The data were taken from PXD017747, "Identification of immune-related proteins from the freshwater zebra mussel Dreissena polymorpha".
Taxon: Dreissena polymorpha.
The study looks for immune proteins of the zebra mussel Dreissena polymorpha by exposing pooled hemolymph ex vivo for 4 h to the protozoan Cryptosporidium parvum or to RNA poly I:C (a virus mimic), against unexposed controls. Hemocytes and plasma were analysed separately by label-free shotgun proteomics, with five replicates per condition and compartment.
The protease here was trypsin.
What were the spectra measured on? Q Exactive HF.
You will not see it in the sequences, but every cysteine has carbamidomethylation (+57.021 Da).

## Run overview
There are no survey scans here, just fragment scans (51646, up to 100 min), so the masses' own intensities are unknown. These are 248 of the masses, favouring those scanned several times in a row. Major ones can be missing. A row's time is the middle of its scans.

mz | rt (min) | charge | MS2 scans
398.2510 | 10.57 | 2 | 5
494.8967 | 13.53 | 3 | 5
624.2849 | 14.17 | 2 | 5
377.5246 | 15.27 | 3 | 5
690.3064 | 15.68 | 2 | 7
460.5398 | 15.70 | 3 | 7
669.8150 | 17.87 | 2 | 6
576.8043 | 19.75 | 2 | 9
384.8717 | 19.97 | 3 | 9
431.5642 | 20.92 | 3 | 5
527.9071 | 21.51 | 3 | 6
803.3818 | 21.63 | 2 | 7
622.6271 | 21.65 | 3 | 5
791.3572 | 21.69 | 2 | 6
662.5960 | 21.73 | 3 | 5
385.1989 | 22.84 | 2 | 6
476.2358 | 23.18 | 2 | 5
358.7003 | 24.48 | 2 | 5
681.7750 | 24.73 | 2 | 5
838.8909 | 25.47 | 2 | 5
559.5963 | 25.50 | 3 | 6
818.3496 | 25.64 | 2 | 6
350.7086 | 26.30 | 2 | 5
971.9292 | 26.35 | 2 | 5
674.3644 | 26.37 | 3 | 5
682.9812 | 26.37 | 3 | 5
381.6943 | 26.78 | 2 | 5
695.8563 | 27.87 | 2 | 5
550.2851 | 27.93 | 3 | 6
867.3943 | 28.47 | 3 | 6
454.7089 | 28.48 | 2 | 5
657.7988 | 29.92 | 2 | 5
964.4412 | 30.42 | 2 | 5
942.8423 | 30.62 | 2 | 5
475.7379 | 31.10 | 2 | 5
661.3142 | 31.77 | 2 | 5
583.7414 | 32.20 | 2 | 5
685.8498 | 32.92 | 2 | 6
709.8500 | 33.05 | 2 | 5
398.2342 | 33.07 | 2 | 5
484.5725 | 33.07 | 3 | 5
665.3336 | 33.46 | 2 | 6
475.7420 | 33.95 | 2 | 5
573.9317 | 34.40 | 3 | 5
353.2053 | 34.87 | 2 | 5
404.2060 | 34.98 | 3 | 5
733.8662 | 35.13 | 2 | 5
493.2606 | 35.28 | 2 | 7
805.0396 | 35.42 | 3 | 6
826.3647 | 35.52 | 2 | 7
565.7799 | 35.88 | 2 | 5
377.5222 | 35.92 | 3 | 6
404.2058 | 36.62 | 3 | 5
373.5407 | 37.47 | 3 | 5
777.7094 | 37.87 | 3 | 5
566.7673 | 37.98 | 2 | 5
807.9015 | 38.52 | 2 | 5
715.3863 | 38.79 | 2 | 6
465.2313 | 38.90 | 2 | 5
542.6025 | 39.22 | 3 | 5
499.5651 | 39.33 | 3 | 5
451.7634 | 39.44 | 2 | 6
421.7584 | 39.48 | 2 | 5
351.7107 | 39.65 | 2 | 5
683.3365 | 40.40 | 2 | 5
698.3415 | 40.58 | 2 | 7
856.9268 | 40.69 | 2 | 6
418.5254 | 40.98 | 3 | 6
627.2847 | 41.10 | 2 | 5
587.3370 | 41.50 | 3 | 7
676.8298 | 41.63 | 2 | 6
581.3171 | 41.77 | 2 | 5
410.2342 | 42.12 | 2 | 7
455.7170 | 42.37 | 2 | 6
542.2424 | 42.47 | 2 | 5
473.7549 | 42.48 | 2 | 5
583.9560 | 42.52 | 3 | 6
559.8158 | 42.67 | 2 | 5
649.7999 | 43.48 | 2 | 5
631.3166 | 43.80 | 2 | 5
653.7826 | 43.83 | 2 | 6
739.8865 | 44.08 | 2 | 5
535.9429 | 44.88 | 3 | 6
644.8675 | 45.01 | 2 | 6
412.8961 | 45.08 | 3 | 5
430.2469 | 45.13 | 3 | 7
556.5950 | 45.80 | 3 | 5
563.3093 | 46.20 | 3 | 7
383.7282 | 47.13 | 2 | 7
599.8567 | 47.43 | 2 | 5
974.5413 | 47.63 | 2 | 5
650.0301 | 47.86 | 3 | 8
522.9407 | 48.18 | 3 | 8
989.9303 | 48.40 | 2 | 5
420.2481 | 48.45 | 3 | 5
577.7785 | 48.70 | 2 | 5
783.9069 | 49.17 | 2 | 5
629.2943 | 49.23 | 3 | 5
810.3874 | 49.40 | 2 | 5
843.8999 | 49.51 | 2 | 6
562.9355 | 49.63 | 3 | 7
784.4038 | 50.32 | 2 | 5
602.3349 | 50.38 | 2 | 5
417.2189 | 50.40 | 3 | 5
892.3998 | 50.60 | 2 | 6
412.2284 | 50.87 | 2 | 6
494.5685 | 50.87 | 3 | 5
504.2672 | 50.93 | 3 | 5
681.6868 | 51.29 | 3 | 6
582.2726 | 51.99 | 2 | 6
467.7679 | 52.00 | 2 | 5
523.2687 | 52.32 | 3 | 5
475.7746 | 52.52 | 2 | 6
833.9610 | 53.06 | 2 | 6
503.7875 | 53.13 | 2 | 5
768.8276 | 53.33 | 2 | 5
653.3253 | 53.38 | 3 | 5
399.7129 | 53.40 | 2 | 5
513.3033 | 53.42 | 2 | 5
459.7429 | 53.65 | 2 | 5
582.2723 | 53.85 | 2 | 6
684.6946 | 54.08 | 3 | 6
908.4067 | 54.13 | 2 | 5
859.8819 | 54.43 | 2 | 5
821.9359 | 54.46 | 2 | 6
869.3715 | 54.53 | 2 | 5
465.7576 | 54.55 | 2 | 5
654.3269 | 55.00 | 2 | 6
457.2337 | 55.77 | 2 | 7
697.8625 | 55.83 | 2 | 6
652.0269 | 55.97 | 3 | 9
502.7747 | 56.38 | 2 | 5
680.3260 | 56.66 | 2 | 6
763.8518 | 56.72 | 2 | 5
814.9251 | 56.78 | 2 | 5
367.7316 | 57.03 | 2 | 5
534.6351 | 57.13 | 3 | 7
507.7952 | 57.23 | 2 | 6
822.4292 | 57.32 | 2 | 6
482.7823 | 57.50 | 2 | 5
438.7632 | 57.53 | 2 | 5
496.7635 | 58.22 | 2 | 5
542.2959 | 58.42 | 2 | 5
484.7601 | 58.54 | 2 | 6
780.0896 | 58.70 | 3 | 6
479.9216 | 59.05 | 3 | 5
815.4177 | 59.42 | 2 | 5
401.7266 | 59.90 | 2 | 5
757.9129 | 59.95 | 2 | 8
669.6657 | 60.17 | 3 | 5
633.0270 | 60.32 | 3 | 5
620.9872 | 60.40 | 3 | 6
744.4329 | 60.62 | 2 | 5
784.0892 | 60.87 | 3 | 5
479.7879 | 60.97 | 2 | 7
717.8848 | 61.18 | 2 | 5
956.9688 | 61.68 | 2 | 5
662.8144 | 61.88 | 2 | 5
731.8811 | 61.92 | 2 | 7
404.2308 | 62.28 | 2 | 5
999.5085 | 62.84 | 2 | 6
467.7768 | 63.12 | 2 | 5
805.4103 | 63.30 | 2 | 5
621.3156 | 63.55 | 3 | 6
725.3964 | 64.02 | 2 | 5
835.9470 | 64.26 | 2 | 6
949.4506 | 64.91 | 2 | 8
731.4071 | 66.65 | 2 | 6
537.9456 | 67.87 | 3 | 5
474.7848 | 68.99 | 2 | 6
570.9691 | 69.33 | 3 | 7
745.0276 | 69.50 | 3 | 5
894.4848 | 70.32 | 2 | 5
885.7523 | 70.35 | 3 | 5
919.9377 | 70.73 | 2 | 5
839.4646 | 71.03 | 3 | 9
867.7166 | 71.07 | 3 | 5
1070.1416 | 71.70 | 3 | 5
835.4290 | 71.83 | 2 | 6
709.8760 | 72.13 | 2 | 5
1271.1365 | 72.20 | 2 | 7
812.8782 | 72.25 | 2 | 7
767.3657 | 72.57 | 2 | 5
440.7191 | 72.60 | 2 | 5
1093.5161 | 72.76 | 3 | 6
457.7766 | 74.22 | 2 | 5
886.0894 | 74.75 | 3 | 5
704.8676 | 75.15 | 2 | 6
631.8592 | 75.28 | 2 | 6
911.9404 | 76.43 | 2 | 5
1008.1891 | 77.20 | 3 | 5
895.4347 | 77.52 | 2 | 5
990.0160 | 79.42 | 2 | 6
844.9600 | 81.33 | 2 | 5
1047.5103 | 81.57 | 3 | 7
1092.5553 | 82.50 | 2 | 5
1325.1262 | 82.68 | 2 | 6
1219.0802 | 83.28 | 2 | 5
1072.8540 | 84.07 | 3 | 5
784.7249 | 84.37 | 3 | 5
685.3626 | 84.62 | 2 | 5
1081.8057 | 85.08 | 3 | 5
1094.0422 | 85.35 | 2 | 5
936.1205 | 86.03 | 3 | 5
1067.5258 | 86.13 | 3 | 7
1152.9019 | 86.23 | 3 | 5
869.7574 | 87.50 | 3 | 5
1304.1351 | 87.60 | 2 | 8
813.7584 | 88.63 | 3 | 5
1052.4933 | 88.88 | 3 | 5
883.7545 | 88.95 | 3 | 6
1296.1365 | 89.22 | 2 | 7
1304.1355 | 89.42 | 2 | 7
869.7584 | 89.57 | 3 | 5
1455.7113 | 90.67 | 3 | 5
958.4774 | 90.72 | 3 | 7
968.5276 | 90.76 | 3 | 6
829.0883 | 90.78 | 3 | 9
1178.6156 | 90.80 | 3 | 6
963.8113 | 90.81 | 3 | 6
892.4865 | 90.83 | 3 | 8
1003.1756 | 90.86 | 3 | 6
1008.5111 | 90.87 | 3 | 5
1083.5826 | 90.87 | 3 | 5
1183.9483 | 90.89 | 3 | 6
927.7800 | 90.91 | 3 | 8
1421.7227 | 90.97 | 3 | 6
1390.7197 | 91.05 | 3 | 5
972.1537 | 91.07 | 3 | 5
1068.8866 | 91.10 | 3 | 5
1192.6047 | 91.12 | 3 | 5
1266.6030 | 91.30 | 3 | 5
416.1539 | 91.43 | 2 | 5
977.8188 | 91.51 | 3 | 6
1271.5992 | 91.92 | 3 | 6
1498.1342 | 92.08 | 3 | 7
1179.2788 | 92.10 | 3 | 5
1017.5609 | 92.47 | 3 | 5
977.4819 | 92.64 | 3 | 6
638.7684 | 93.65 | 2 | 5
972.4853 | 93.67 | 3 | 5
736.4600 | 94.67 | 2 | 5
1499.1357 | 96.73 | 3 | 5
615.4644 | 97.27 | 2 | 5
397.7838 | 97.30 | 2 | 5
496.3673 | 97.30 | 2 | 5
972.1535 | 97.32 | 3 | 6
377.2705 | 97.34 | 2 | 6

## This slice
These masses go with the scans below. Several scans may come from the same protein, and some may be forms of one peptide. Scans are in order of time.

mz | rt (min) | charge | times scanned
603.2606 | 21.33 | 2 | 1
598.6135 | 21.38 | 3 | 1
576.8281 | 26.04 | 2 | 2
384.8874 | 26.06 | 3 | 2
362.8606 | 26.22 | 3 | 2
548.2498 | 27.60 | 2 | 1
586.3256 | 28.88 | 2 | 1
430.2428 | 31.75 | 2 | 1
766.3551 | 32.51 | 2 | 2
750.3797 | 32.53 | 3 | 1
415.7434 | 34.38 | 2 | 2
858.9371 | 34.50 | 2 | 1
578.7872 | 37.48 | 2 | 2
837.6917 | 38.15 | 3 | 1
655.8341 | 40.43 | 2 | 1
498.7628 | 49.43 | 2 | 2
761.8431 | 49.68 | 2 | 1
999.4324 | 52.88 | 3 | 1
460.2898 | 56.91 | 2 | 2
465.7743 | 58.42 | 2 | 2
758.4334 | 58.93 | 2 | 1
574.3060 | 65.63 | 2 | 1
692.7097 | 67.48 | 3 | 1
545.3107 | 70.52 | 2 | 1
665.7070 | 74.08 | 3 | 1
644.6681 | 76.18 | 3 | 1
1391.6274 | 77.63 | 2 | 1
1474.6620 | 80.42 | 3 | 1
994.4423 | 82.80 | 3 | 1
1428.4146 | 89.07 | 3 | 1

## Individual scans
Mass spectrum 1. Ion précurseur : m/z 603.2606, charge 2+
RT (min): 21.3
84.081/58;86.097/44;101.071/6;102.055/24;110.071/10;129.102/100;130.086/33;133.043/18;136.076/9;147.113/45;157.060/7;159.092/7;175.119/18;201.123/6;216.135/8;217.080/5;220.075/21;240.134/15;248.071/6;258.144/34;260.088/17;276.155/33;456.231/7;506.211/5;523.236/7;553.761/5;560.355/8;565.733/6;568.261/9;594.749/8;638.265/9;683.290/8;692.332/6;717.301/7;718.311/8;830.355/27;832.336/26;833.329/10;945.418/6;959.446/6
Candidate: CSKFDYEEK
Confidence in the match: almost certain
From: Short-chain collagen C4-like (DPMN_140526, A0A9D4JKG3)
Peak annotations: 84.081 [imm(K-NH3)]; 102.055 [imm(E)]; 129.102 [y1-H2O]; 130.086 [y1-NH3]; 133.043 [a1]; 136.076 [imm(Y)]; 147.113 [y1]; 220.075 [a2]; 248.071 [b2]; 258.144 [y2-H2O]; 276.155 [y2]; 506.211 [b4-NH3]; 523.236 [b4]; 568.261 [y4]; 594.749 [parent-NH3^2]; 638.265 [b5]; 683.290 [y5]; 830.355 [y6]

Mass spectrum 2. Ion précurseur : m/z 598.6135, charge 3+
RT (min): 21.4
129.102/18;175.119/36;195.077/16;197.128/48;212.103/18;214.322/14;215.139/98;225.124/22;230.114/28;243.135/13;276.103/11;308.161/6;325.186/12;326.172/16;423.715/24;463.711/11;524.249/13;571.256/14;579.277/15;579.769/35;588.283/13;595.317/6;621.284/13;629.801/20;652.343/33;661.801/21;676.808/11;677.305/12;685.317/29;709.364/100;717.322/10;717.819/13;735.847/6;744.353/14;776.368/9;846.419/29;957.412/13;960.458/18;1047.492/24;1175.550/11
Candidate: ELTQM[Oxidation]QSNHGGGTYVR
Confidence in the match: almost certain
From: Short-chain collagen C4-like (DPMN_140526, A0A9D4JKG3)
Peak annotations: 175.119 [y1]; 212.103 [int(TQ-H2O)]; 215.139 [a2]; 225.124 [b2-H2O]; 230.114 [int(TQ)]; 243.135 [b2]; 276.103 [int(QM[Oxidation])]; 326.172 [b3-H2O]; 423.715 [y8^2]; 524.249 [y10^2]; 579.277 [y11-H2O^2]; 579.769 [y11-NH3^2]; 588.283 [y11^2]; 595.317 [y5]; 629.801 [y12-CH4SO^2]; 652.343 [y6]; 661.801 [y12^2]; 709.364 [y7]; 717.322 [y13-NH3^2]; 717.819 [y13-NH3^2+i]; 846.419 [y8]; 960.458 [y9]; 1047.492 [y10]; 1175.550 [y11]

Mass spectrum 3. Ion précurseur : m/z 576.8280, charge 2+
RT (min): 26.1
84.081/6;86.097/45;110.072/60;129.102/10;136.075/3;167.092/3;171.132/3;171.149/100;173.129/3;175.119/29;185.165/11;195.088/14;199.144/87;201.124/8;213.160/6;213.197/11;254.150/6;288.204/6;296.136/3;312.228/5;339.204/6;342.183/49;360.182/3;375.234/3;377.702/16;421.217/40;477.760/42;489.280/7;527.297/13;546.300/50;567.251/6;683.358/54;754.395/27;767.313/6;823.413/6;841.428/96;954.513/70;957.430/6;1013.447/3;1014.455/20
Candidate: VVISAHGNSLR
Confidence in the match: almost certain
From: Phosphoglycerate mutase (DPMN_164016, A0A9D4ESX3)
Peak annotations: 86.097 [imm(L/I)]; 110.072 [imm(H)]; 167.092 [int(HG-CO)]; 171.149 [a2]; 173.129 [int(IS-CO)]; 175.119 [y1]; 185.165 [int(VI-CO)]; 195.088 [int(HG)]; 199.144 [b2]; 201.124 [int(IS)]; 213.160 [int(VI)]; 288.204 [y2]; 296.136 [int(SAH)]; 312.228 [b3]; 342.183 [y6^2]; 375.234 [y3]; 377.702 [y7^2]; 421.217 [y8^2]; 477.760 [y9^2]; 489.280 [y4]; 527.297 [y10^2]; 546.300 [y5]; 683.358 [y6]; 754.395 [y7]; 823.413 [y8-H2O]; 841.428 [y8]; 954.513 [y9]

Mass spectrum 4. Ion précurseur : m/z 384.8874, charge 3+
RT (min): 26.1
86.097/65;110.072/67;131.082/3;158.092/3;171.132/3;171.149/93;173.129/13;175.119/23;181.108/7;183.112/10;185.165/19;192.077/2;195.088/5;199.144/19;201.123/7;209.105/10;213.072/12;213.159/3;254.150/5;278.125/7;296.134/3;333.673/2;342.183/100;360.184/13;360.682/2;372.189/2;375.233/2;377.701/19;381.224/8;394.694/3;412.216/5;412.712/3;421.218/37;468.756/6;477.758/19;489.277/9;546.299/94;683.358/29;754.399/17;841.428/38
The same neutral mass as scan 3, in a different charge state and at about the same time. The peaks in common include that scan's y5, y6, y6^2, y7, y7^2, y8, y8^2 and y9^2.
Candidate: VVISAHGNSLR
Confidence in the match: almost certain
From: Phosphoglycerate mutase (DPMN_164016, A0A9D4ESX3)
Peak annotations: 86.097 [imm(L/I)]; 110.072 [imm(H)]; 158.092 [y1-NH3]; 171.149 [a2]; 173.129 [int(IS-CO)]; 175.119 [y1]; 181.108 [int(AH-CO)]; 183.112 [int(IS-H2O)]; 185.165 [int(VI-CO)]; 195.088 [int(HG)]; 199.144 [b2]; 201.123 [int(IS)]; 209.105 [int(AH)]; 213.159 [int(VI)]; 278.125 [int(SAH-H2O)]; 296.134 [int(SAH)]; 333.673 [y6-NH3^2]; 342.183 [y6^2]; 372.189 [int(GNSL)]; 375.233 [y3]; 377.701 [y7^2]; 412.216 [y8-H2O^2]; 421.218 [y8^2]; 468.756 [y9-H2O^2]; 477.758 [y9^2]; 489.277 [y4]; 546.299 [y5]; 683.358 [y6]; 754.399 [y7]; 841.428 [y8]

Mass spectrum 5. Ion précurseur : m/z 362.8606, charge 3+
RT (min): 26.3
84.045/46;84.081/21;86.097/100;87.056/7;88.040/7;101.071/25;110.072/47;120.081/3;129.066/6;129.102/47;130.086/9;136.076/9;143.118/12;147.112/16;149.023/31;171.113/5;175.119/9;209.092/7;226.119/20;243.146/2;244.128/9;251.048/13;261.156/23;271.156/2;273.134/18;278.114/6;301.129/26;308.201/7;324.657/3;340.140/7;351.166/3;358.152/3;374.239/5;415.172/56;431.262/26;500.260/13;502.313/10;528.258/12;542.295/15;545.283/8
Candidate: HYGGLQGLNK
Confidence in the match: almost certain
From: Phosphoglycerate mutase (DPMN_164016, A0A9D4ESX3)
Peak annotations: 84.045 [imm(Q-NH3)]; 84.081 [imm(K-NH3)]; 86.097 [imm(L/I)]; 87.056 [imm(N)]; 101.071 [imm(Q)]; 110.072 [imm(H)]; 129.102 [y1-H2O]; 130.086 [y1-NH3]; 136.076 [imm(Y)]; 143.118 [int(GL-CO)]; 147.112 [y1]; 171.113 [int(GL)]; 243.146 [y2-H2O]; 244.128 [y2-NH3]; 261.156 [y2]; 273.134 [a2]; 278.114 [int(YGG)]; 301.129 [b2]; 340.140 [b3-H2O]; 358.152 [b3]; 374.239 [y3]; 415.172 [b4]; 431.262 [y4]; 500.260 [a5]; 528.258 [b5]; 542.295 [y5-NH3]

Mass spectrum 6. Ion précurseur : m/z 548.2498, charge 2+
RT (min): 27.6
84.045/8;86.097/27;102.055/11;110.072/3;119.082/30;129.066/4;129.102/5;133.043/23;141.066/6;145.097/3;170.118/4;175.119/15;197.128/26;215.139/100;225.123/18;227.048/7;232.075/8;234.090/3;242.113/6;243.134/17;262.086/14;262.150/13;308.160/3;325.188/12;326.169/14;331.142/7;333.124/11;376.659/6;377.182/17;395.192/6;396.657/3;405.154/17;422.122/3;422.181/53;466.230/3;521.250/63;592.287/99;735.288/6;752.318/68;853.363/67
Candidate: ELTCAVCSR
Confidence in the match: almost certain
From: Short-chain collagen C4-like (DPMN_140526, A0A9D4JKG3)
Peak annotations: 84.045 [imm(E-H2O)]; 86.097 [imm(L/I)]; 102.055 [a1]; 133.043 [imm(C(cam))]; 175.119 [y1]; 215.139 [a2]; 225.123 [b2-H2O]; 232.075 [int(CA)]; 234.090 [int(TC-CO)]; 243.134 [b2]; 262.086 [int(TC)]; 262.150 [y2]; 326.169 [b3-H2O]; 331.142 [int(CAV)]; 333.124 [int(TCA)]; 376.659 [y6^2]; 405.154 [y3-NH3]; 422.181 [y3]; 521.250 [y4]; 592.287 [y5]; 735.288 [y6-NH3]; 752.318 [y6]; 853.363 [y7]

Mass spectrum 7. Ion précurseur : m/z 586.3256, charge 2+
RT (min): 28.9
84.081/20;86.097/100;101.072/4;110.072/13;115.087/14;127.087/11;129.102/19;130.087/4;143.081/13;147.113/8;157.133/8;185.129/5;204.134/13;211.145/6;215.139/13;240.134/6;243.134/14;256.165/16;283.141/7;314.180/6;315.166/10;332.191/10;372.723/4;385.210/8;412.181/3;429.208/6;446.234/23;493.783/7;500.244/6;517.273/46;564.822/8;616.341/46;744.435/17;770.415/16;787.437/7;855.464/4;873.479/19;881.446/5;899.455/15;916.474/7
Candidate: AAIEK[Carbamyl]VANQGK
Confidence in the match: highly likely
From: Phosphoglycerate mutase (DPMN_164016, A0A9D4ESX3)
Peak annotations: 84.081 [imm(K-NH3)]; 86.097 [imm(L/I)]; 101.072 [imm(Q)]; 115.087 [a2]; 129.102 [y1-H2O]; 130.087 [y1-NH3]; 143.081 [b2]; 147.113 [y1]; 157.133 [int(AI-CO)]; 185.129 [int(AI)]; 204.134 [y2]; 215.139 [int(IE-CO)]; 243.134 [int(IE)]; 256.165 [b3]; 314.180 [y3-H2O]; 315.166 [y3-NH3]; 332.191 [y3]; 385.210 [b4]; 429.208 [y4-NH3]; 446.234 [y4]; 500.244 [y5-NH3]; 517.273 [y5]; 616.341 [y6]; 770.415 [y7-NH3]; 787.437 [y7]; 899.455 [y8-NH3]

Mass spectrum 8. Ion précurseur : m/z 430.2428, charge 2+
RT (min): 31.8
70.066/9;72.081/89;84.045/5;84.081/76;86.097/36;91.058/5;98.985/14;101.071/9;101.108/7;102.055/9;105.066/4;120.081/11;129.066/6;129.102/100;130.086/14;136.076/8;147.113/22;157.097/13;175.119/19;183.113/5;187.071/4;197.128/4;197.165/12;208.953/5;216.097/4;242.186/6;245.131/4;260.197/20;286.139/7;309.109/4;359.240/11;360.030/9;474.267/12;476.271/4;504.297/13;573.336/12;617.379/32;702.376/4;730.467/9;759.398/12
Candidate: VGEVDAIR with an M+1 precursor
Confidence in the match: highly likely
From: Short-chain collagen C4-like (DPMN_140526, A0A9D4JKG3)
Peak annotations: 72.081 [imm(V)]; 84.045 [imm(E-H2O)]; 86.097 [imm(L/I)]; 102.055 [imm(E)]; 129.102 [a2]; 157.097 [b2]; 175.119 [y1]; 187.071 [int(GE)]; 286.139 [b3]; 359.240 [y3]; 474.267 [y4]; 573.336 [y5]; 702.376 [y6]; 759.398 [y7]

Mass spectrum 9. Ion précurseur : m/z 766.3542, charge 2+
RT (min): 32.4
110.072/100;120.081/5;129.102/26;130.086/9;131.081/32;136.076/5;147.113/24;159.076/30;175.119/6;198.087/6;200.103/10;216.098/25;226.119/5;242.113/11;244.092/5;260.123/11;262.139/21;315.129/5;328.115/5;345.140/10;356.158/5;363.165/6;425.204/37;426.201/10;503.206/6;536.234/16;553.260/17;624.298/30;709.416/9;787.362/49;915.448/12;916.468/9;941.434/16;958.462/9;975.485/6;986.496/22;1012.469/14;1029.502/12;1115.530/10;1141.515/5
Candidate: SATNEAK[Carbamyl]YAQYDK
Confidence in the match: highly likely
From: Phosphoglycerate mutase (DPMN_164016, A0A9D4ESX3)
Peak annotations: 129.102 [y1-H2O]; 130.086 [y1-NH3]; 131.081 [a2]; 136.076 [imm(Y)]; 147.113 [y1]; 159.076 [b2]; 198.087 [int(TN-H2O)]; 200.103 [int(AQ)]; 216.098 [int(TN)]; 242.113 [b3-H2O]; 244.092 [int(NE)]; 260.123 [b3]; 262.139 [y2]; 315.129 [int(NEA)]; 345.140 [int(TNE)]; 356.158 [b4-H2O]; 363.165 [int(YAQ)]; 425.204 [y3]; 503.206 [b5]; 536.234 [y4-NH3]; 553.260 [y4]; 624.298 [y5]; 787.362 [y6]; 941.434 [y7-NH3]; 958.462 [y7]; 1012.469 [y8-NH3]; 1029.502 [y8]; 1141.515 [y9-NH3]

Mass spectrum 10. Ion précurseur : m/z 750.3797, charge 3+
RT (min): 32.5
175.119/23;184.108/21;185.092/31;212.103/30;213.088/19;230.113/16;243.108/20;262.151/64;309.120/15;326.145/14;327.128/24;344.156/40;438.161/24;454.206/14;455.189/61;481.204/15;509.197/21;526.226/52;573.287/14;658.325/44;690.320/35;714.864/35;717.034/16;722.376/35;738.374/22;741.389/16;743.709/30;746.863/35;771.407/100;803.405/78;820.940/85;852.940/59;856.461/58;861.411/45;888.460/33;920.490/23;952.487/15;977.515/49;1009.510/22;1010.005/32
Candidate: unknown

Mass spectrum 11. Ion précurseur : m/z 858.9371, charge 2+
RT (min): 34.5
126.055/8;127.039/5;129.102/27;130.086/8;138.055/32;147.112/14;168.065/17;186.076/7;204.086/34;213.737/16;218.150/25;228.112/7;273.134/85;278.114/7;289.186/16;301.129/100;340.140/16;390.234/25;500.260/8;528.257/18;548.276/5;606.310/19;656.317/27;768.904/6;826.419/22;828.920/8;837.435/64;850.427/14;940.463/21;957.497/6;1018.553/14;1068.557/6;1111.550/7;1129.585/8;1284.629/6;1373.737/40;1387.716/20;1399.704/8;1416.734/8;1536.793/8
Against scan 5, the neutral mass is about 630.30 Da heavier. Shared peaks include that scan's b2, b5 and y1.
Candidate: HYGGLQGLNK[Carbamyl]SETAAK
Confidence in the match: highly likely
From: Phosphoglycerate mutase (DPMN_164016, A0A9D4ESX3)
Peak annotations: 129.102 [y1-H2O]; 130.086 [y1-NH3]; 147.112 [y1]; 218.150 [y2]; 273.134 [a2]; 278.114 [int(YGG)]; 289.186 [y3]; 301.129 [b2]; 340.140 [b3-H2O]; 390.234 [y4]; 500.260 [a5]; 528.257 [b5]; 606.310 [y6]; 656.317 [b6]; 826.419 [b8]; 850.427 [parent-NH3^2]; 940.463 [b9]; 1399.704 [y14-NH3]; 1416.734 [y14]

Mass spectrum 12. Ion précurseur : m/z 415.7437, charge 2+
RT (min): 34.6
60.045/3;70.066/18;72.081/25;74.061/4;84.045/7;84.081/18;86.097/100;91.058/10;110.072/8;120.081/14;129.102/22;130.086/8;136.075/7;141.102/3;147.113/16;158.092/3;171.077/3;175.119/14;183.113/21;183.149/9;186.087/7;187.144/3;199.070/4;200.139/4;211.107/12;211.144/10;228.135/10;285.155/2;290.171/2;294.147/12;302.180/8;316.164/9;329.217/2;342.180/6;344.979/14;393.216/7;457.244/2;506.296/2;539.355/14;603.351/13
Candidate: LNPLVM[Oxidation]K
Confidence in the match: almost certain
From: Uncharacterized protein (DPMN_041665, A0A9D4HWE7)
Peak annotations: 70.066 [imm(P)]; 72.081 [imm(V)]; 84.081 [imm(K-NH3)]; 86.097 [imm(L/I)]; 129.102 [y1-H2O]; 130.086 [y1-NH3]; 147.113 [y1]; 183.149 [int(PL-CO)]; 200.139 [a2]; 211.107 [b2-NH3]; 211.144 [int(PL)]; 228.135 [b2]; 294.147 [y2]; 302.180 [y5^2]; 329.217 [y3-CH4SO]; 393.216 [y3]; 457.244 [int(PLVM[Oxidation])]; 506.296 [y4]; 539.355 [y5-CH4SO]; 603.351 [y5]

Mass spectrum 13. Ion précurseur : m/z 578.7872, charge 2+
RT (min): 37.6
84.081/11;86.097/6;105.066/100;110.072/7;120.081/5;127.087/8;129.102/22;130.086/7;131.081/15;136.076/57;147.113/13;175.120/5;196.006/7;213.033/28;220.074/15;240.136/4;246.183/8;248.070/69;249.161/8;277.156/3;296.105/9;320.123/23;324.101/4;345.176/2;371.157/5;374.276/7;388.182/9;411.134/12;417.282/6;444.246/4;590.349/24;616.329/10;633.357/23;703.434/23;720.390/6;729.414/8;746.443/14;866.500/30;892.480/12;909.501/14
Candidate: CSYILAQSSK
Confidence in the match: more likely than not
From: Uncharacterized protein (DPMN_020073, A0A9D4S8R3), if the peptide is right
Peak annotations: 84.081 [imm(K-NH3)]; 86.097 [imm(L/I)]; 129.102 [y1-H2O]; 130.086 [y1-NH3]; 136.076 [imm(Y)]; 147.113 [y1]; 220.074 [a2]; 248.070 [b2]; 249.161 [int(YI-CO)]; 277.156 [int(YI)]; 411.134 [b3]; 616.329 [y6-NH3]; 633.357 [y6]; 729.414 [y7-NH3]; 746.443 [y7]; 892.480 [y8-NH3]; 909.501 [y8]

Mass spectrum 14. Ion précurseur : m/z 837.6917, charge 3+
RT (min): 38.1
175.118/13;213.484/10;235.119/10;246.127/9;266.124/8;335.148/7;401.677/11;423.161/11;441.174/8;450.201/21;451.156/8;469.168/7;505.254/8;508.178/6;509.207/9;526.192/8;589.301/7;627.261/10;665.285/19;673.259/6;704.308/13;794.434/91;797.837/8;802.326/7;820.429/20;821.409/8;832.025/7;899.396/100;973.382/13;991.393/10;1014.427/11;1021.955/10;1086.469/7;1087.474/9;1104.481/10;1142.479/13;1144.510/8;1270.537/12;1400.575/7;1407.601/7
Candidate: ESDHGFFGNIHQQDPHCAVCR
Confidence in the match: almost certain
From: Short-chain collagen C4-like (DPMN_140526, A0A9D4JKG3)
Peak annotations: 175.118 [y1]; 235.119 [int(PH)]; 266.124 [int(HQ)]; 335.148 [y2]; 401.677 [y6^2]; 441.174 [a4]; 450.201 [y7^2]; 451.156 [b4-H2O]; 469.168 [b4]; 505.254 [y4]; 508.178 [b5-H2O]; 509.207 [int(HQQD)]; 526.192 [b5]; 627.261 [y10-NH3^2]; 665.285 [y5]; 673.259 [b6]; 704.308 [y11^2]; 797.837 [b14-H2O^2]; 802.326 [b7-H2O]; 832.025 [parent-NH3^3]; 899.396 [y7]; 973.382 [b9-H2O]; 991.393 [b9]; 1014.427 [y8]; 1021.955 [y17^2]; 1086.469 [b10-H2O]; 1087.474 [b10-H2O+i]; 1104.481 [b10]; 1142.479 [y9]; 1270.537 [y10]; 1407.601 [y11]

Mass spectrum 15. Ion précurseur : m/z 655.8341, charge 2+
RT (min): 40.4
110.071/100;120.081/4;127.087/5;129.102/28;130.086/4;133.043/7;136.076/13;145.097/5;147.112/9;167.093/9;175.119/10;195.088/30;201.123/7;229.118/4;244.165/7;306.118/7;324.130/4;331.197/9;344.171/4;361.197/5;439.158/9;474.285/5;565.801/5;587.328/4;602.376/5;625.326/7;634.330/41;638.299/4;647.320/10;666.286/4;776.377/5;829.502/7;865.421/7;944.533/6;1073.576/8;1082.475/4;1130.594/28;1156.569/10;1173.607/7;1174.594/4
Candidate: HGEDQVK[Carbamyl]IWR
Confidence in the match: about even
Alternatives: [Carbamyl]-HGEDQVKIWR, less likely
The doubt is over which residue is modified.
From: Phosphoglycerate mutase (DPMN_164016, A0A9D4ESX3)
Peak annotations (first sequence): 110.071 [imm(H)]; 167.093 [a2]; 175.119 [y1]; 195.088 [b2]; 306.118 [b3-H2O]; 324.130 [b3]; 344.171 [y2-NH3]; 361.197 [y2]; 439.158 [b4]; 474.285 [y3]; 647.320 [parent-NH3^2]; 666.286 [b6]; 1156.569 [y9-NH3]; 1173.607 [y9]

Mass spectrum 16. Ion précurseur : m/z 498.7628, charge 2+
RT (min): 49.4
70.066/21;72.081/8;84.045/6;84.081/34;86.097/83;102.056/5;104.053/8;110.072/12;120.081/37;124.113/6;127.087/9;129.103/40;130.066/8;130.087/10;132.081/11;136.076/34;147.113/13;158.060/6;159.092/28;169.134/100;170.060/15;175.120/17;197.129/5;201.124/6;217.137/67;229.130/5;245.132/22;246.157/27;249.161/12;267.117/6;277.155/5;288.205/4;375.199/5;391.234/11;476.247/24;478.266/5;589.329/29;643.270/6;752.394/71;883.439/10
Candidate: LMYLTEAR
Confidence in the match: almost certain
From: a variant or close relative of Short-chain collagen C4-like (DPMN_140526, A0A9D4JKG3)
Peak annotations: 84.045 [imm(E-H2O)]; 86.097 [imm(L/I)]; 102.056 [imm(E)]; 104.053 [imm(M)]; 136.076 [imm(Y)]; 175.120 [y1]; 217.137 [a2]; 229.130 [y2-NH3]; 245.132 [b2]; 246.157 [y2]; 249.161 [int(YL-CO)]; 277.155 [int(YL)]; 375.199 [y3]; 476.247 [y4]; 589.329 [y5]; 752.394 [y6]; 883.439 [y7]

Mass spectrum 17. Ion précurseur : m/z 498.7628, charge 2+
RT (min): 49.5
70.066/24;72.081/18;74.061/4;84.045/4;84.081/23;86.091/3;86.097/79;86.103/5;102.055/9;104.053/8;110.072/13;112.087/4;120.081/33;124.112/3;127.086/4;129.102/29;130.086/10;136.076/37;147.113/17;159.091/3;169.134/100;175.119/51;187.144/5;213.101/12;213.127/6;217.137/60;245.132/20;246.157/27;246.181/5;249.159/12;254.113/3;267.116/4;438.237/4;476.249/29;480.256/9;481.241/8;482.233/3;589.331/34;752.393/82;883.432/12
The same precursor as scan 16 and at about the same time. The peaks in common include that scan's b2, y1, y2, y4, y5, y6 and y7.
Candidate: LMYLTEAR
Confidence in the match: almost certain
From: a variant or close relative of Short-chain collagen C4-like (DPMN_140526, A0A9D4JKG3)
Peak annotations: 74.061 [imm(T)]; 84.045 [imm(E-H2O)]; 86.097 [imm(L/I)]; 102.055 [imm(E)]; 104.053 [imm(M)]; 112.087 [imm(R-NH3)]; 136.076 [imm(Y)]; 175.119 [y1]; 217.137 [a2]; 245.132 [b2]; 246.157 [y2]; 476.249 [y4]; 589.331 [y5]; 752.393 [y6]; 883.432 [y7]

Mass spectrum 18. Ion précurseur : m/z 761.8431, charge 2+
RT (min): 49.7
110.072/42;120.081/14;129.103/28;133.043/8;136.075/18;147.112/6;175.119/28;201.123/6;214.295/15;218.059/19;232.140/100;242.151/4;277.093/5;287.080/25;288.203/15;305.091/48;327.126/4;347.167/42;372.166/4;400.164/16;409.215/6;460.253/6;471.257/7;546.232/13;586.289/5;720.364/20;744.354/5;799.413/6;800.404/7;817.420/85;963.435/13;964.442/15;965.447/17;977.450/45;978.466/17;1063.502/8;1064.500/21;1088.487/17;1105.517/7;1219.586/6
Candidate: CGSLQCPPYIN[Deamidated]GR
Confidence in the match: almost certain
From: Short-chain collagen C4-like (DPMN_140526, A0A9D4JKG3)
Peak annotations: 133.043 [a1]; 136.075 [imm(Y)]; 175.119 [y1]; 201.123 [int(SL)]; 218.059 [b2]; 232.140 [y2]; 242.151 [int(LQ)]; 277.093 [a3]; 287.080 [b3-H2O]; 305.091 [b3]; 347.167 [y3]; 400.164 [b4-H2O]; 409.215 [y7^2]; 460.253 [y4]; 471.257 [int(PPYI)]; 546.232 [b5]; 586.289 [int(PPYIN[Deamidated])]; 720.364 [y6]; 800.404 [y7-NH3]; 817.420 [y7]; 977.450 [y8]; 1088.487 [y9-NH3]; 1105.517 [y9]

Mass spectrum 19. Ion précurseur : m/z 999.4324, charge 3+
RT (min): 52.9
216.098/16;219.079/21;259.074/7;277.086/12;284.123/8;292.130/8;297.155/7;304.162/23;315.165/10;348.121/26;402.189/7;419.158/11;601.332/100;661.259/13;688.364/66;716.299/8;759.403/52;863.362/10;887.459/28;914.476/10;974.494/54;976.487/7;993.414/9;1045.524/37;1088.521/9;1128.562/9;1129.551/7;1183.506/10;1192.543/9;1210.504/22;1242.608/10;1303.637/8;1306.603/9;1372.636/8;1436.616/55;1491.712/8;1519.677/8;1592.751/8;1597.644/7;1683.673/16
Candidate: no reliable match

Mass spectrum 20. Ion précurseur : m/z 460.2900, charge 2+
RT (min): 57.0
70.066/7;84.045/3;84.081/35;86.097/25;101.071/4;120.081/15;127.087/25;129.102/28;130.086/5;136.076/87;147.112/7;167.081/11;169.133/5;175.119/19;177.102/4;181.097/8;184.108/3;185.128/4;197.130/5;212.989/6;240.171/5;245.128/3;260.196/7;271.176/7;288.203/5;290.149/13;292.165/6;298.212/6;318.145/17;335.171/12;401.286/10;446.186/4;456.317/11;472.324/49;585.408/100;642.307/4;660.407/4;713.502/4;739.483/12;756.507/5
Candidate: YK[Carbamyl]IALIR
Confidence in the match: highly likely
From: Phosphoglycerate mutase (DPMN_164016, A0A9D4ESX3)
Peak annotations: 86.097 [imm(L/I)]; 136.076 [imm(Y)]; 175.119 [y1]; 185.128 [int(IA)]; 271.176 [y2-NH3]; 288.203 [y2]; 298.212 [int(IAL)]; 318.145 [b2-NH3]; 335.171 [b2]; 401.286 [y3]; 472.324 [y4]; 585.408 [y5]; 739.483 [y6-NH3]; 756.507 [y6]

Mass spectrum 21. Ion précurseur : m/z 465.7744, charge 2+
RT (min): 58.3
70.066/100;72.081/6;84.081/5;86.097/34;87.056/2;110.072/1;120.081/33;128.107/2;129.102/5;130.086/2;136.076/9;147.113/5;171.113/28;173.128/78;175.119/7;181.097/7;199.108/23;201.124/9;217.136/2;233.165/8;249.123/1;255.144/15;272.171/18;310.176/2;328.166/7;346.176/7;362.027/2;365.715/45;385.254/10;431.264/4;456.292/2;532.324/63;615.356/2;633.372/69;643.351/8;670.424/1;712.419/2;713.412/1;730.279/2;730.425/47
Candidate: SIPTFIPR
Confidence in the match: almost certain
From: Uncharacterized protein (DPMN_041665, A0A9D4HWE7)
Peak annotations: 70.066 [imm(P)]; 86.097 [imm(L/I)]; 120.081 [imm(F)]; 171.113 [int(PT-CO)]; 173.128 [a2]; 175.119 [y1]; 181.097 [int(PT-H2O)]; 199.108 [int(PT)]; 201.124 [b2]; 249.123 [int(TF)]; 255.144 [y2-NH3]; 272.171 [y2]; 328.166 [int(PTF-H2O)]; 346.176 [int(PTF)]; 365.715 [y6^2]; 385.254 [y3]; 532.324 [y4]; 615.356 [y5-H2O]; 633.372 [y5]; 712.419 [y6-H2O]; 730.425 [y6]

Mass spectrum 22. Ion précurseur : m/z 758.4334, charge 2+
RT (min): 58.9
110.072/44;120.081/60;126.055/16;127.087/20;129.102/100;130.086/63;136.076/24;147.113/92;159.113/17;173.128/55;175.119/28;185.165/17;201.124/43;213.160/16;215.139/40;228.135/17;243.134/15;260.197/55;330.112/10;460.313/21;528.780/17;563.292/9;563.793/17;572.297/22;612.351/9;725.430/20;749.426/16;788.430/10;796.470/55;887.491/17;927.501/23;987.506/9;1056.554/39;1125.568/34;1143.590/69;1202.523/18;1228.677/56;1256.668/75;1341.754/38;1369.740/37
Candidate: VLRNELAIESMLK
Confidence in the match: almost certain
From: Uncharacterized protein (DPMN_143350, A0A9D4JP94)
Peak annotations: 129.102 [y1-H2O]; 130.086 [y1-NH3]; 147.113 [y1]; 185.165 [a2]; 213.160 [b2]; 260.197 [y2]; 612.351 [b5]; 725.430 [b6]; 749.426 [parent-H2O^2]; 796.470 [b7]; 887.491 [y8-NH3]; 1228.677 [a11]; 1256.668 [b11]; 1341.754 [a12]; 1369.740 [b12]

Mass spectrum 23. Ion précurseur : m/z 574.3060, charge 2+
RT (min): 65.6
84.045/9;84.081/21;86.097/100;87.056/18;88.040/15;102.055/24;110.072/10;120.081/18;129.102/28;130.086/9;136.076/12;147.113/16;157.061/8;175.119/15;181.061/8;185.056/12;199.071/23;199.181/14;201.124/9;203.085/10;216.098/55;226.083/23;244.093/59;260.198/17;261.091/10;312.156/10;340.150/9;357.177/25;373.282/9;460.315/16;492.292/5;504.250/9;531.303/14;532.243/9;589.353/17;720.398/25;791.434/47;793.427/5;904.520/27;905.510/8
Against scan 22, the neutral mass is about 368.25 Da lighter. Recurring here: scan 22's y1 and y2. Moved by the same mass: scan 22's b5 to 244.093 (b2 here), b6 to 357.177 (b3 here).
Candidate: NELAIESMLK
Confidence in the match: highly likely
From: Uncharacterized protein (DPMN_143350, A0A9D4JP94)
Peak annotations: 84.045 [imm(E-H2O)]; 84.081 [imm(K-NH3)]; 86.097 [imm(L/I)]; 87.056 [a1]; 102.055 [imm(E)]; 129.102 [y1-H2O]; 130.086 [y1-NH3]; 147.113 [y1]; 216.098 [a2]; 226.083 [b2-H2O]; 244.093 [b2]; 260.198 [y2]; 340.150 [b3-NH3]; 357.177 [b3]; 720.398 [y6]; 791.434 [y7]; 904.520 [y8]

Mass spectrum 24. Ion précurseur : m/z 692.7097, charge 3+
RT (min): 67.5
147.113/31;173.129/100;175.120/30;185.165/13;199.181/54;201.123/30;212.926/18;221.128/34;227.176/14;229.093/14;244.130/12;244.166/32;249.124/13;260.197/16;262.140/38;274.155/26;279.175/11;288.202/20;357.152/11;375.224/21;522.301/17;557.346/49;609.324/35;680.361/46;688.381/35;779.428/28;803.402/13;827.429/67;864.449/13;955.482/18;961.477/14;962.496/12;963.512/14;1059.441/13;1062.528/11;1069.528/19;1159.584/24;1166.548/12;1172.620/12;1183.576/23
Candidate: LIPLHTLEPTGTDMPTALR
Confidence in the match: almost certain
From: Uncharacterized protein (DPMN_034444, A0A9D4M7J5)
Peak annotations: 175.120 [y1]; 199.181 [a2]; 227.176 [b2]; 279.175 [y5^2]; 288.202 [y2]; 557.346 [y5]; 688.381 [y6]; 803.402 [y7]; 961.477 [y9]; 1062.528 [y10]; 1159.584 [y11]
Further peaks fit a co-eluting peptide: SLNNQFASFIDK (2+, m/z 692.35): 147.113 [y1]; 201.123 [b2]; 262.140 [y2]; 375.224 [y3]; 609.324 [y5]; 680.361 [y6]; 827.429 [y7]; 1069.528 [y9]; 1183.576 [y10]

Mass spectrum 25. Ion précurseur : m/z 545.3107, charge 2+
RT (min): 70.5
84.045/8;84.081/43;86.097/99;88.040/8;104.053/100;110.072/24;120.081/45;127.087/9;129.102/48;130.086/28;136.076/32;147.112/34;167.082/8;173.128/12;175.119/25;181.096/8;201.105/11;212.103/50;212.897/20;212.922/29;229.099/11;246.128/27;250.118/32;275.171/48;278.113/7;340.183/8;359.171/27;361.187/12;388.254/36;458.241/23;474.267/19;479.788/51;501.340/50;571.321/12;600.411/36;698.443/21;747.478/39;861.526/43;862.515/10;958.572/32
Candidate: MPNFVLIGAK
Confidence in the match: almost certain
From: Uncharacterized protein (DPMN_012695, A0A9D4N6H0)
Peak annotations: 84.081 [imm(K-NH3)]; 86.097 [imm(L/I)]; 104.053 [imm(M)]; 120.081 [imm(F)]; 129.102 [y1-H2O]; 130.086 [y1-NH3]; 147.112 [y1]; 201.105 [a2]; 212.103 [int(PN)]; 229.099 [b2]; 275.171 [y3]; 359.171 [int(PNF)]; 361.187 [int(NFV)]; 388.254 [y4]; 458.241 [int(PNFV)]; 474.267 [int(NFVL)]; 479.788 [y9^2]; 501.340 [y5]; 571.321 [int(PNFVL)]; 600.411 [y6]; 747.478 [y7]; 861.526 [y8]; 958.572 [y9]

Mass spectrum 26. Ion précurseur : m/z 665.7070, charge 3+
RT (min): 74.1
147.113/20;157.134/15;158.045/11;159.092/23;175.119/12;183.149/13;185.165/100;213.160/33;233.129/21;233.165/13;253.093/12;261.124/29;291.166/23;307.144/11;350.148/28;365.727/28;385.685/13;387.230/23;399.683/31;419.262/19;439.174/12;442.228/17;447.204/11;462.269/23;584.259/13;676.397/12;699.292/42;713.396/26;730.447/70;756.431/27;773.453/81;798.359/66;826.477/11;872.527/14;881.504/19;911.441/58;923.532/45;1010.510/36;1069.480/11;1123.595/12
Candidate: VLPYWHDVIVPTIK[Carbamyl]SGK
Confidence in the match: highly likely
From: Phosphoglycerate mutase (DPMN_164016, A0A9D4ESX3)
Peak annotations: 147.113 [y1]; 159.092 [imm(W)]; 185.165 [a2]; 213.160 [b2]; 233.129 [int(PY-CO)]; 253.093 [int(HD)]; 261.124 [int(PY)]; 291.166 [y3]; 350.148 [int(YW)]; 387.230 [y7^2]; 439.174 [int(WHD)]; 447.204 [int(PYW)]; 462.269 [y4]; 584.259 [int(PYWH)]; 676.397 [y6]; 699.292 [int(PYWHD)]; 756.431 [y7-NH3]; 773.453 [y7]; 798.359 [int(PYWHDV)]; 872.527 [y8]; 911.441 [b7]; 1010.510 [b8]; 1123.595 [b9]

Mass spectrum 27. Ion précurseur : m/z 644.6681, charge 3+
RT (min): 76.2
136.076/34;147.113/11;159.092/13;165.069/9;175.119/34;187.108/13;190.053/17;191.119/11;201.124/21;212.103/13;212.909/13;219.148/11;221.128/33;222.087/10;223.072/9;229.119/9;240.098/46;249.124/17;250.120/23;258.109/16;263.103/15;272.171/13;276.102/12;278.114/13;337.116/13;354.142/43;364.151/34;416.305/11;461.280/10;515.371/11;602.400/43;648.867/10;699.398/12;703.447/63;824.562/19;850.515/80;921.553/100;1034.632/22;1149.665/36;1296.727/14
Candidate: EQNYTFDIAFTSVLKR
Confidence in the match: almost certain
From: Phosphoglycerate mutase (DPMN_164016, A0A9D4ESX3)
Peak annotations: 136.076 [imm(Y)]; 175.119 [y1]; 187.108 [int(SV)]; 201.124 [int(DI-CO)]; 221.128 [int(TF-CO)]; 229.119 [int(DI)]; 240.098 [b2-H2O]; 249.124 [int(TF)]; 250.120 [int(NY-CO)]; 258.109 [b2]; 263.103 [int(FD)]; 278.114 [int(NY)]; 354.142 [b3-H2O]; 364.151 [int(TFD)]; 461.280 [y8^2]; 515.371 [y4]; 602.400 [y5]; 648.867 [y11^2]; 699.398 [y12^2]; 703.447 [y6]; 850.515 [y7]; 921.553 [y8]; 1034.632 [y9]; 1149.665 [y10]; 1296.727 [y11]

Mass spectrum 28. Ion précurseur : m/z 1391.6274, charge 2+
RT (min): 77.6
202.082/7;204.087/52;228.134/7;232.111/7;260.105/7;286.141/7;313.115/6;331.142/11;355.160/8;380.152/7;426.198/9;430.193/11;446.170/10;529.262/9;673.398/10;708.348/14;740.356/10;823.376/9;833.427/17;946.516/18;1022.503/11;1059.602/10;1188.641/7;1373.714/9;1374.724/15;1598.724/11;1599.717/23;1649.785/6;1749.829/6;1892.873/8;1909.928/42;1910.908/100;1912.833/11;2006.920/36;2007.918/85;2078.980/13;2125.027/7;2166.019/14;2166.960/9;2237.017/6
Candidate: DGICVASAPCTCDNAEILCSGLQLR with an M+2 precursor
Confidence in the match: more likely than not
Alternatives: DGICVASAPCTCDN[Deamidated]AEILCSGLQLR with an M+1 precursor, less likely
The 1 Da shift has two readings: isotope or deamidation.
From: Uncharacterized protein (DPMN_041665, A0A9D4HWE7)
Peak annotations (first sequence): 286.141 [b3]; 446.170 [b4]; 673.398 [y6]; 833.427 [y7]; 946.516 [y8]; 1059.602 [y9]; 1188.641 [y10]; 1373.714 [y12]; 1374.724 [y12+i]; 1749.829 [y15]; 2006.920 [y17]; 2007.918 [y17+i]

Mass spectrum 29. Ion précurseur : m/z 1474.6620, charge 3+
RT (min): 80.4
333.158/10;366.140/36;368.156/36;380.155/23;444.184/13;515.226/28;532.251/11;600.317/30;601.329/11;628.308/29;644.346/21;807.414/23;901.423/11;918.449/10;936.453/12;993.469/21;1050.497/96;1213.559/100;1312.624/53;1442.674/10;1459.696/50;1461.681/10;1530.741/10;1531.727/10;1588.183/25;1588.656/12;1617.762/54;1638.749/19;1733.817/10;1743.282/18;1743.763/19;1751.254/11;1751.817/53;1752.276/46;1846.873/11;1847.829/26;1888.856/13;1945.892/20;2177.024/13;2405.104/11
Candidate: GAAANFLCLPETPEWGHYNDETVN[Deamidated]DSAFVYGGEYQLNNR with an M+2 precursor
Confidence in the match: about even
Alternatives: GAAANFLCLPETPEWGHYN[Deamidated]DETVNDSAFVYGGEYQLNNR with an M+2 precursor, less likely; GAAANFLCLPETPEWGHYNDETVNDSAFVYGGEYQLNNR with an M+3 precursor, less likely
The 1 Da shift has two readings: isotope or deamidation.
From: Short-chain collagen C4-like (DPMN_140526, A0A9D4JKG3)
Peak annotations (first sequence): 333.158 [int(ANF)]; 368.156 [b5-NH3]; 515.226 [b6-NH3]; 532.251 [b6]; 628.308 [b7-NH3]; 644.346 [y5]; 807.414 [y6]; 901.423 [b9-NH3]; 918.449 [b9]; 936.453 [y7]; 993.469 [y8]; 1050.497 [y9]; 1213.559 [y10]; 1312.624 [y11]; 1442.674 [y12-NH3]; 1459.696 [y12]; 1530.741 [y13]; 1588.183 [y27^2]; 1617.762 [y14]; 1847.829 [y16]

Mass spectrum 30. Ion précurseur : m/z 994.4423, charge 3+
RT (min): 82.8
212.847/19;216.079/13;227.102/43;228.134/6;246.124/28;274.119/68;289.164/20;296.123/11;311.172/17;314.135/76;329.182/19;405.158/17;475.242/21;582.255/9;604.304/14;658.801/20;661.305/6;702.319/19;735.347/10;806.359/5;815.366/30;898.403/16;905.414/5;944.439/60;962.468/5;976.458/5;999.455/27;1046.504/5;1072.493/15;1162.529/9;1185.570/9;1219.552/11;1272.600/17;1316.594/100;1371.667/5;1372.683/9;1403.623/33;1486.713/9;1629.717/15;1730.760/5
Candidate: SWMVN[Deamidated]AADNLFDEDVSLQPWADHYR with an M+1 precursor
Confidence in the match: about even
Alternatives: SWMVNAADN[Deamidated]LFDEDVSLQPWADHYR with an M+1 precursor, about even; SWMVNAADNLFDEDVSLQPWADHYR with an M+2 precursor, less likely
The 1 Da shift has two readings: isotope or deamidation.
From: VWFD domain-containing protein (DPMN_056666, A0A9D4HTT9)
Peak annotations (first sequence): 246.124 [a2]; 274.119 [b2]; 311.172 [int(SLQ-H2O)]; 329.182 [int(SLQ)]; 405.158 [b3]; 475.242 [y3]; 661.305 [y5]; 735.347 [y12-NH3^2]; 944.439 [y7]; 1072.493 [y8]; 1185.570 [y9]; 1272.600 [y10]; 1371.667 [y11]; 1403.623 [b24^2]; 1486.713 [y12]; 1730.760 [y14]

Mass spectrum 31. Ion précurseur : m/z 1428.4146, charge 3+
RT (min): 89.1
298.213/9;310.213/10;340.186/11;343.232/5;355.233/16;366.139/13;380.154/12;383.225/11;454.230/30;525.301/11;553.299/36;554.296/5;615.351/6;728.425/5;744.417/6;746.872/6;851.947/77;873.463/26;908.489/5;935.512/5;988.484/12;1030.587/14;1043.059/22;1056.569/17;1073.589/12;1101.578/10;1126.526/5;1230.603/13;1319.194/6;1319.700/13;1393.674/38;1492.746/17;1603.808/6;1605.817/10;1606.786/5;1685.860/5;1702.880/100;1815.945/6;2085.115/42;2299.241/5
Candidate: ALIK[Carbamyl]YLDNVSDEEIPELNVPTAIPLVYELDENMRPVK
Confidence in the match: about even
From: Phosphoglycerate mutase (DPMN_164016, A0A9D4ESX3), if the peptide is right
Peak annotations: 298.213 [b3]; 310.213 [int(PLV)]; 340.186 [int(EIP)]; 343.232 [y3]; 383.225 [int(PTAI)]; 454.230 [int(PELN)]; 553.299 [int(PELNV)]; 615.351 [b5-NH3]; 728.425 [b6-NH3]; 744.417 [y6]; 746.872 [y12^2]; 851.947 [y14^2]; 873.463 [y7]; 908.489 [y15^2]; 988.484 [y8]; 1043.059 [y18^2]; 1056.569 [b9-NH3]; 1073.589 [b9]; 1101.578 [y9]; 1230.603 [y10]; 1319.194 [y23^2]; 1319.700 [y23^2+i]; 1393.674 [y11]; 1492.746 [y12]; 1605.817 [y13]; 1685.860 [y14-NH3]; 1702.880 [y14]; 1815.945 [y15]; 2085.115 [y18]

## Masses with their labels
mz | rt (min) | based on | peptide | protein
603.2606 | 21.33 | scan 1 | CSKFDYEEK | Short-chain collagen C4-like (A0A9D4JKG3)
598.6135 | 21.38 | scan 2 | ELTQM[Oxidation]QSNHGGGTYVR | Short-chain collagen C4-like (A0A9D4JKG3)
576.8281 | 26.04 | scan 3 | VVISAHGNSLR | Phosphoglycerate mutase (A0A9D4ESX3)
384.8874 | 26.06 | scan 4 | VVISAHGNSLR | Phosphoglycerate mutase (A0A9D4ESX3)
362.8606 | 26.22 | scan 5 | HYGGLQGLNK | Phosphoglycerate mutase (A0A9D4ESX3)
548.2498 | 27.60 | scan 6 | ELTCAVCSR | Short-chain collagen C4-like (A0A9D4JKG3)
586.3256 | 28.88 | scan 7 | AAIEK[Carbamyl]VANQGK | Phosphoglycerate mutase (A0A9D4ESX3)
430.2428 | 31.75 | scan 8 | VGEVDAIR with an M+1 precursor | Short-chain collagen C4-like (A0A9D4JKG3)
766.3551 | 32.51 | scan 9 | SATNEAK[Carbamyl]YAQYDK | Phosphoglycerate mutase (A0A9D4ESX3)
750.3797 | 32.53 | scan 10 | unlabelled | -
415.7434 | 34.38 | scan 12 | LNPLVM[Oxidation]K | Uncharacterized protein (A0A9D4HWE7)
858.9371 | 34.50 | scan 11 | HYGGLQGLNK[Carbamyl]SETAAK | Phosphoglycerate mutase (A0A9D4ESX3)
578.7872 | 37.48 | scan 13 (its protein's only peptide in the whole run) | CSYILAQSSK (uncertain) | Uncharacterized protein (A0A9D4S8R3), if the peptide is right (rests on one peptide)
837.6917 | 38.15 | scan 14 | ESDHGFFGNIHQQDPHCAVCR | Short-chain collagen C4-like (A0A9D4JKG3)
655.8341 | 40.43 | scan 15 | HGEDQVK[Carbamyl]IWR (site uncertain) | Phosphoglycerate mutase (A0A9D4ESX3)
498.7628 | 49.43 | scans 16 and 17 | LMYLTEAR | a variant or close relative of Short-chain collagen C4-like (A0A9D4JKG3)
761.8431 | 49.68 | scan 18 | CGSLQCPPYIN[Deamidated]GR | Short-chain collagen C4-like (A0A9D4JKG3)
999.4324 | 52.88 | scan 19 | unlabelled | -
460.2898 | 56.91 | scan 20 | YK[Carbamyl]IALIR | Phosphoglycerate mutase (A0A9D4ESX3)
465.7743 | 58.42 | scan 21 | SIPTFIPR | Uncharacterized protein (A0A9D4HWE7)
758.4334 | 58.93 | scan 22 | VLRNELAIESMLK | Uncharacterized protein (A0A9D4JP94)
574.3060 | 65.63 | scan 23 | NELAIESMLK | Uncharacterized protein (A0A9D4JP94)
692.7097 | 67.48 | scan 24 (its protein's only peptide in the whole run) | LIPLHTLEPTGTDMPTALR | Uncharacterized protein (A0A9D4M7J5) (rests on one peptide)
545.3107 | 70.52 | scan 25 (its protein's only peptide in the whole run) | MPNFVLIGAK | Uncharacterized protein (A0A9D4N6H0) (rests on one peptide)
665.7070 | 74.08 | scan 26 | VLPYWHDVIVPTIK[Carbamyl]SGK | Phosphoglycerate mutase (A0A9D4ESX3)
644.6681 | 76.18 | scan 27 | EQNYTFDIAFTSVLKR | Phosphoglycerate mutase (A0A9D4ESX3)
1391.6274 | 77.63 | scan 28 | DGICVASAPCTCDNAEILCSGLQLR with an M+2 precursor (uncertain) | Uncharacterized protein (A0A9D4HWE7)
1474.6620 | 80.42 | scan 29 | GAAANFLCLPETPEWGHYNDETVN[Deamidated]DSAFVYGGEYQLNNR with an M+2 precursor (uncertain) | Short-chain collagen C4-like (A0A9D4JKG3)
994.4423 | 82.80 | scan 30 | SWMVN[Deamidated]AADNLFDEDVSLQPWADHYR with an M+1 precursor (uncertain) | VWFD domain-containing protein (A0A9D4HTT9)
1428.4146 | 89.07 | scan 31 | ALIK[Carbamyl]YLDNVSDEEIPELNVPTAIPLVYELDENMRPVK (only a guess) | Phosphoglycerate mutase (A0A9D4ESX3), if the peptide is right

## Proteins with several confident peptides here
- Scans 1, 2, 6, 8, 14, 16, 17, 18 and 29: 8 peptides of Short-chain collagen C4-like (DPMN_140526, A0A9D4JKG3) or of its close relatives.
- Scans 3, 4, 5, 7, 9, 11, 15, 20, 26 and 27: 9 peptides of Phosphoglycerate mutase (DPMN_164016, A0A9D4ESX3). These scans cover residues 5-11, 48-63, 92-117, 134-146, 162-178, 180-190 and 239-249 of its 251 residues. Scan 31 may belong here too.
- Scans 12, 21 and 28: 3 peptides of Uncharacterized protein (DPMN_041665, A0A9D4HWE7). These scans cover residues 27-59 and 162-168 of its 222 residues.
- Scans 22 and 23: 2 peptides of Uncharacterized protein (DPMN_143350, A0A9D4JP94). These scans cover residues 30-42 of its 84 residues.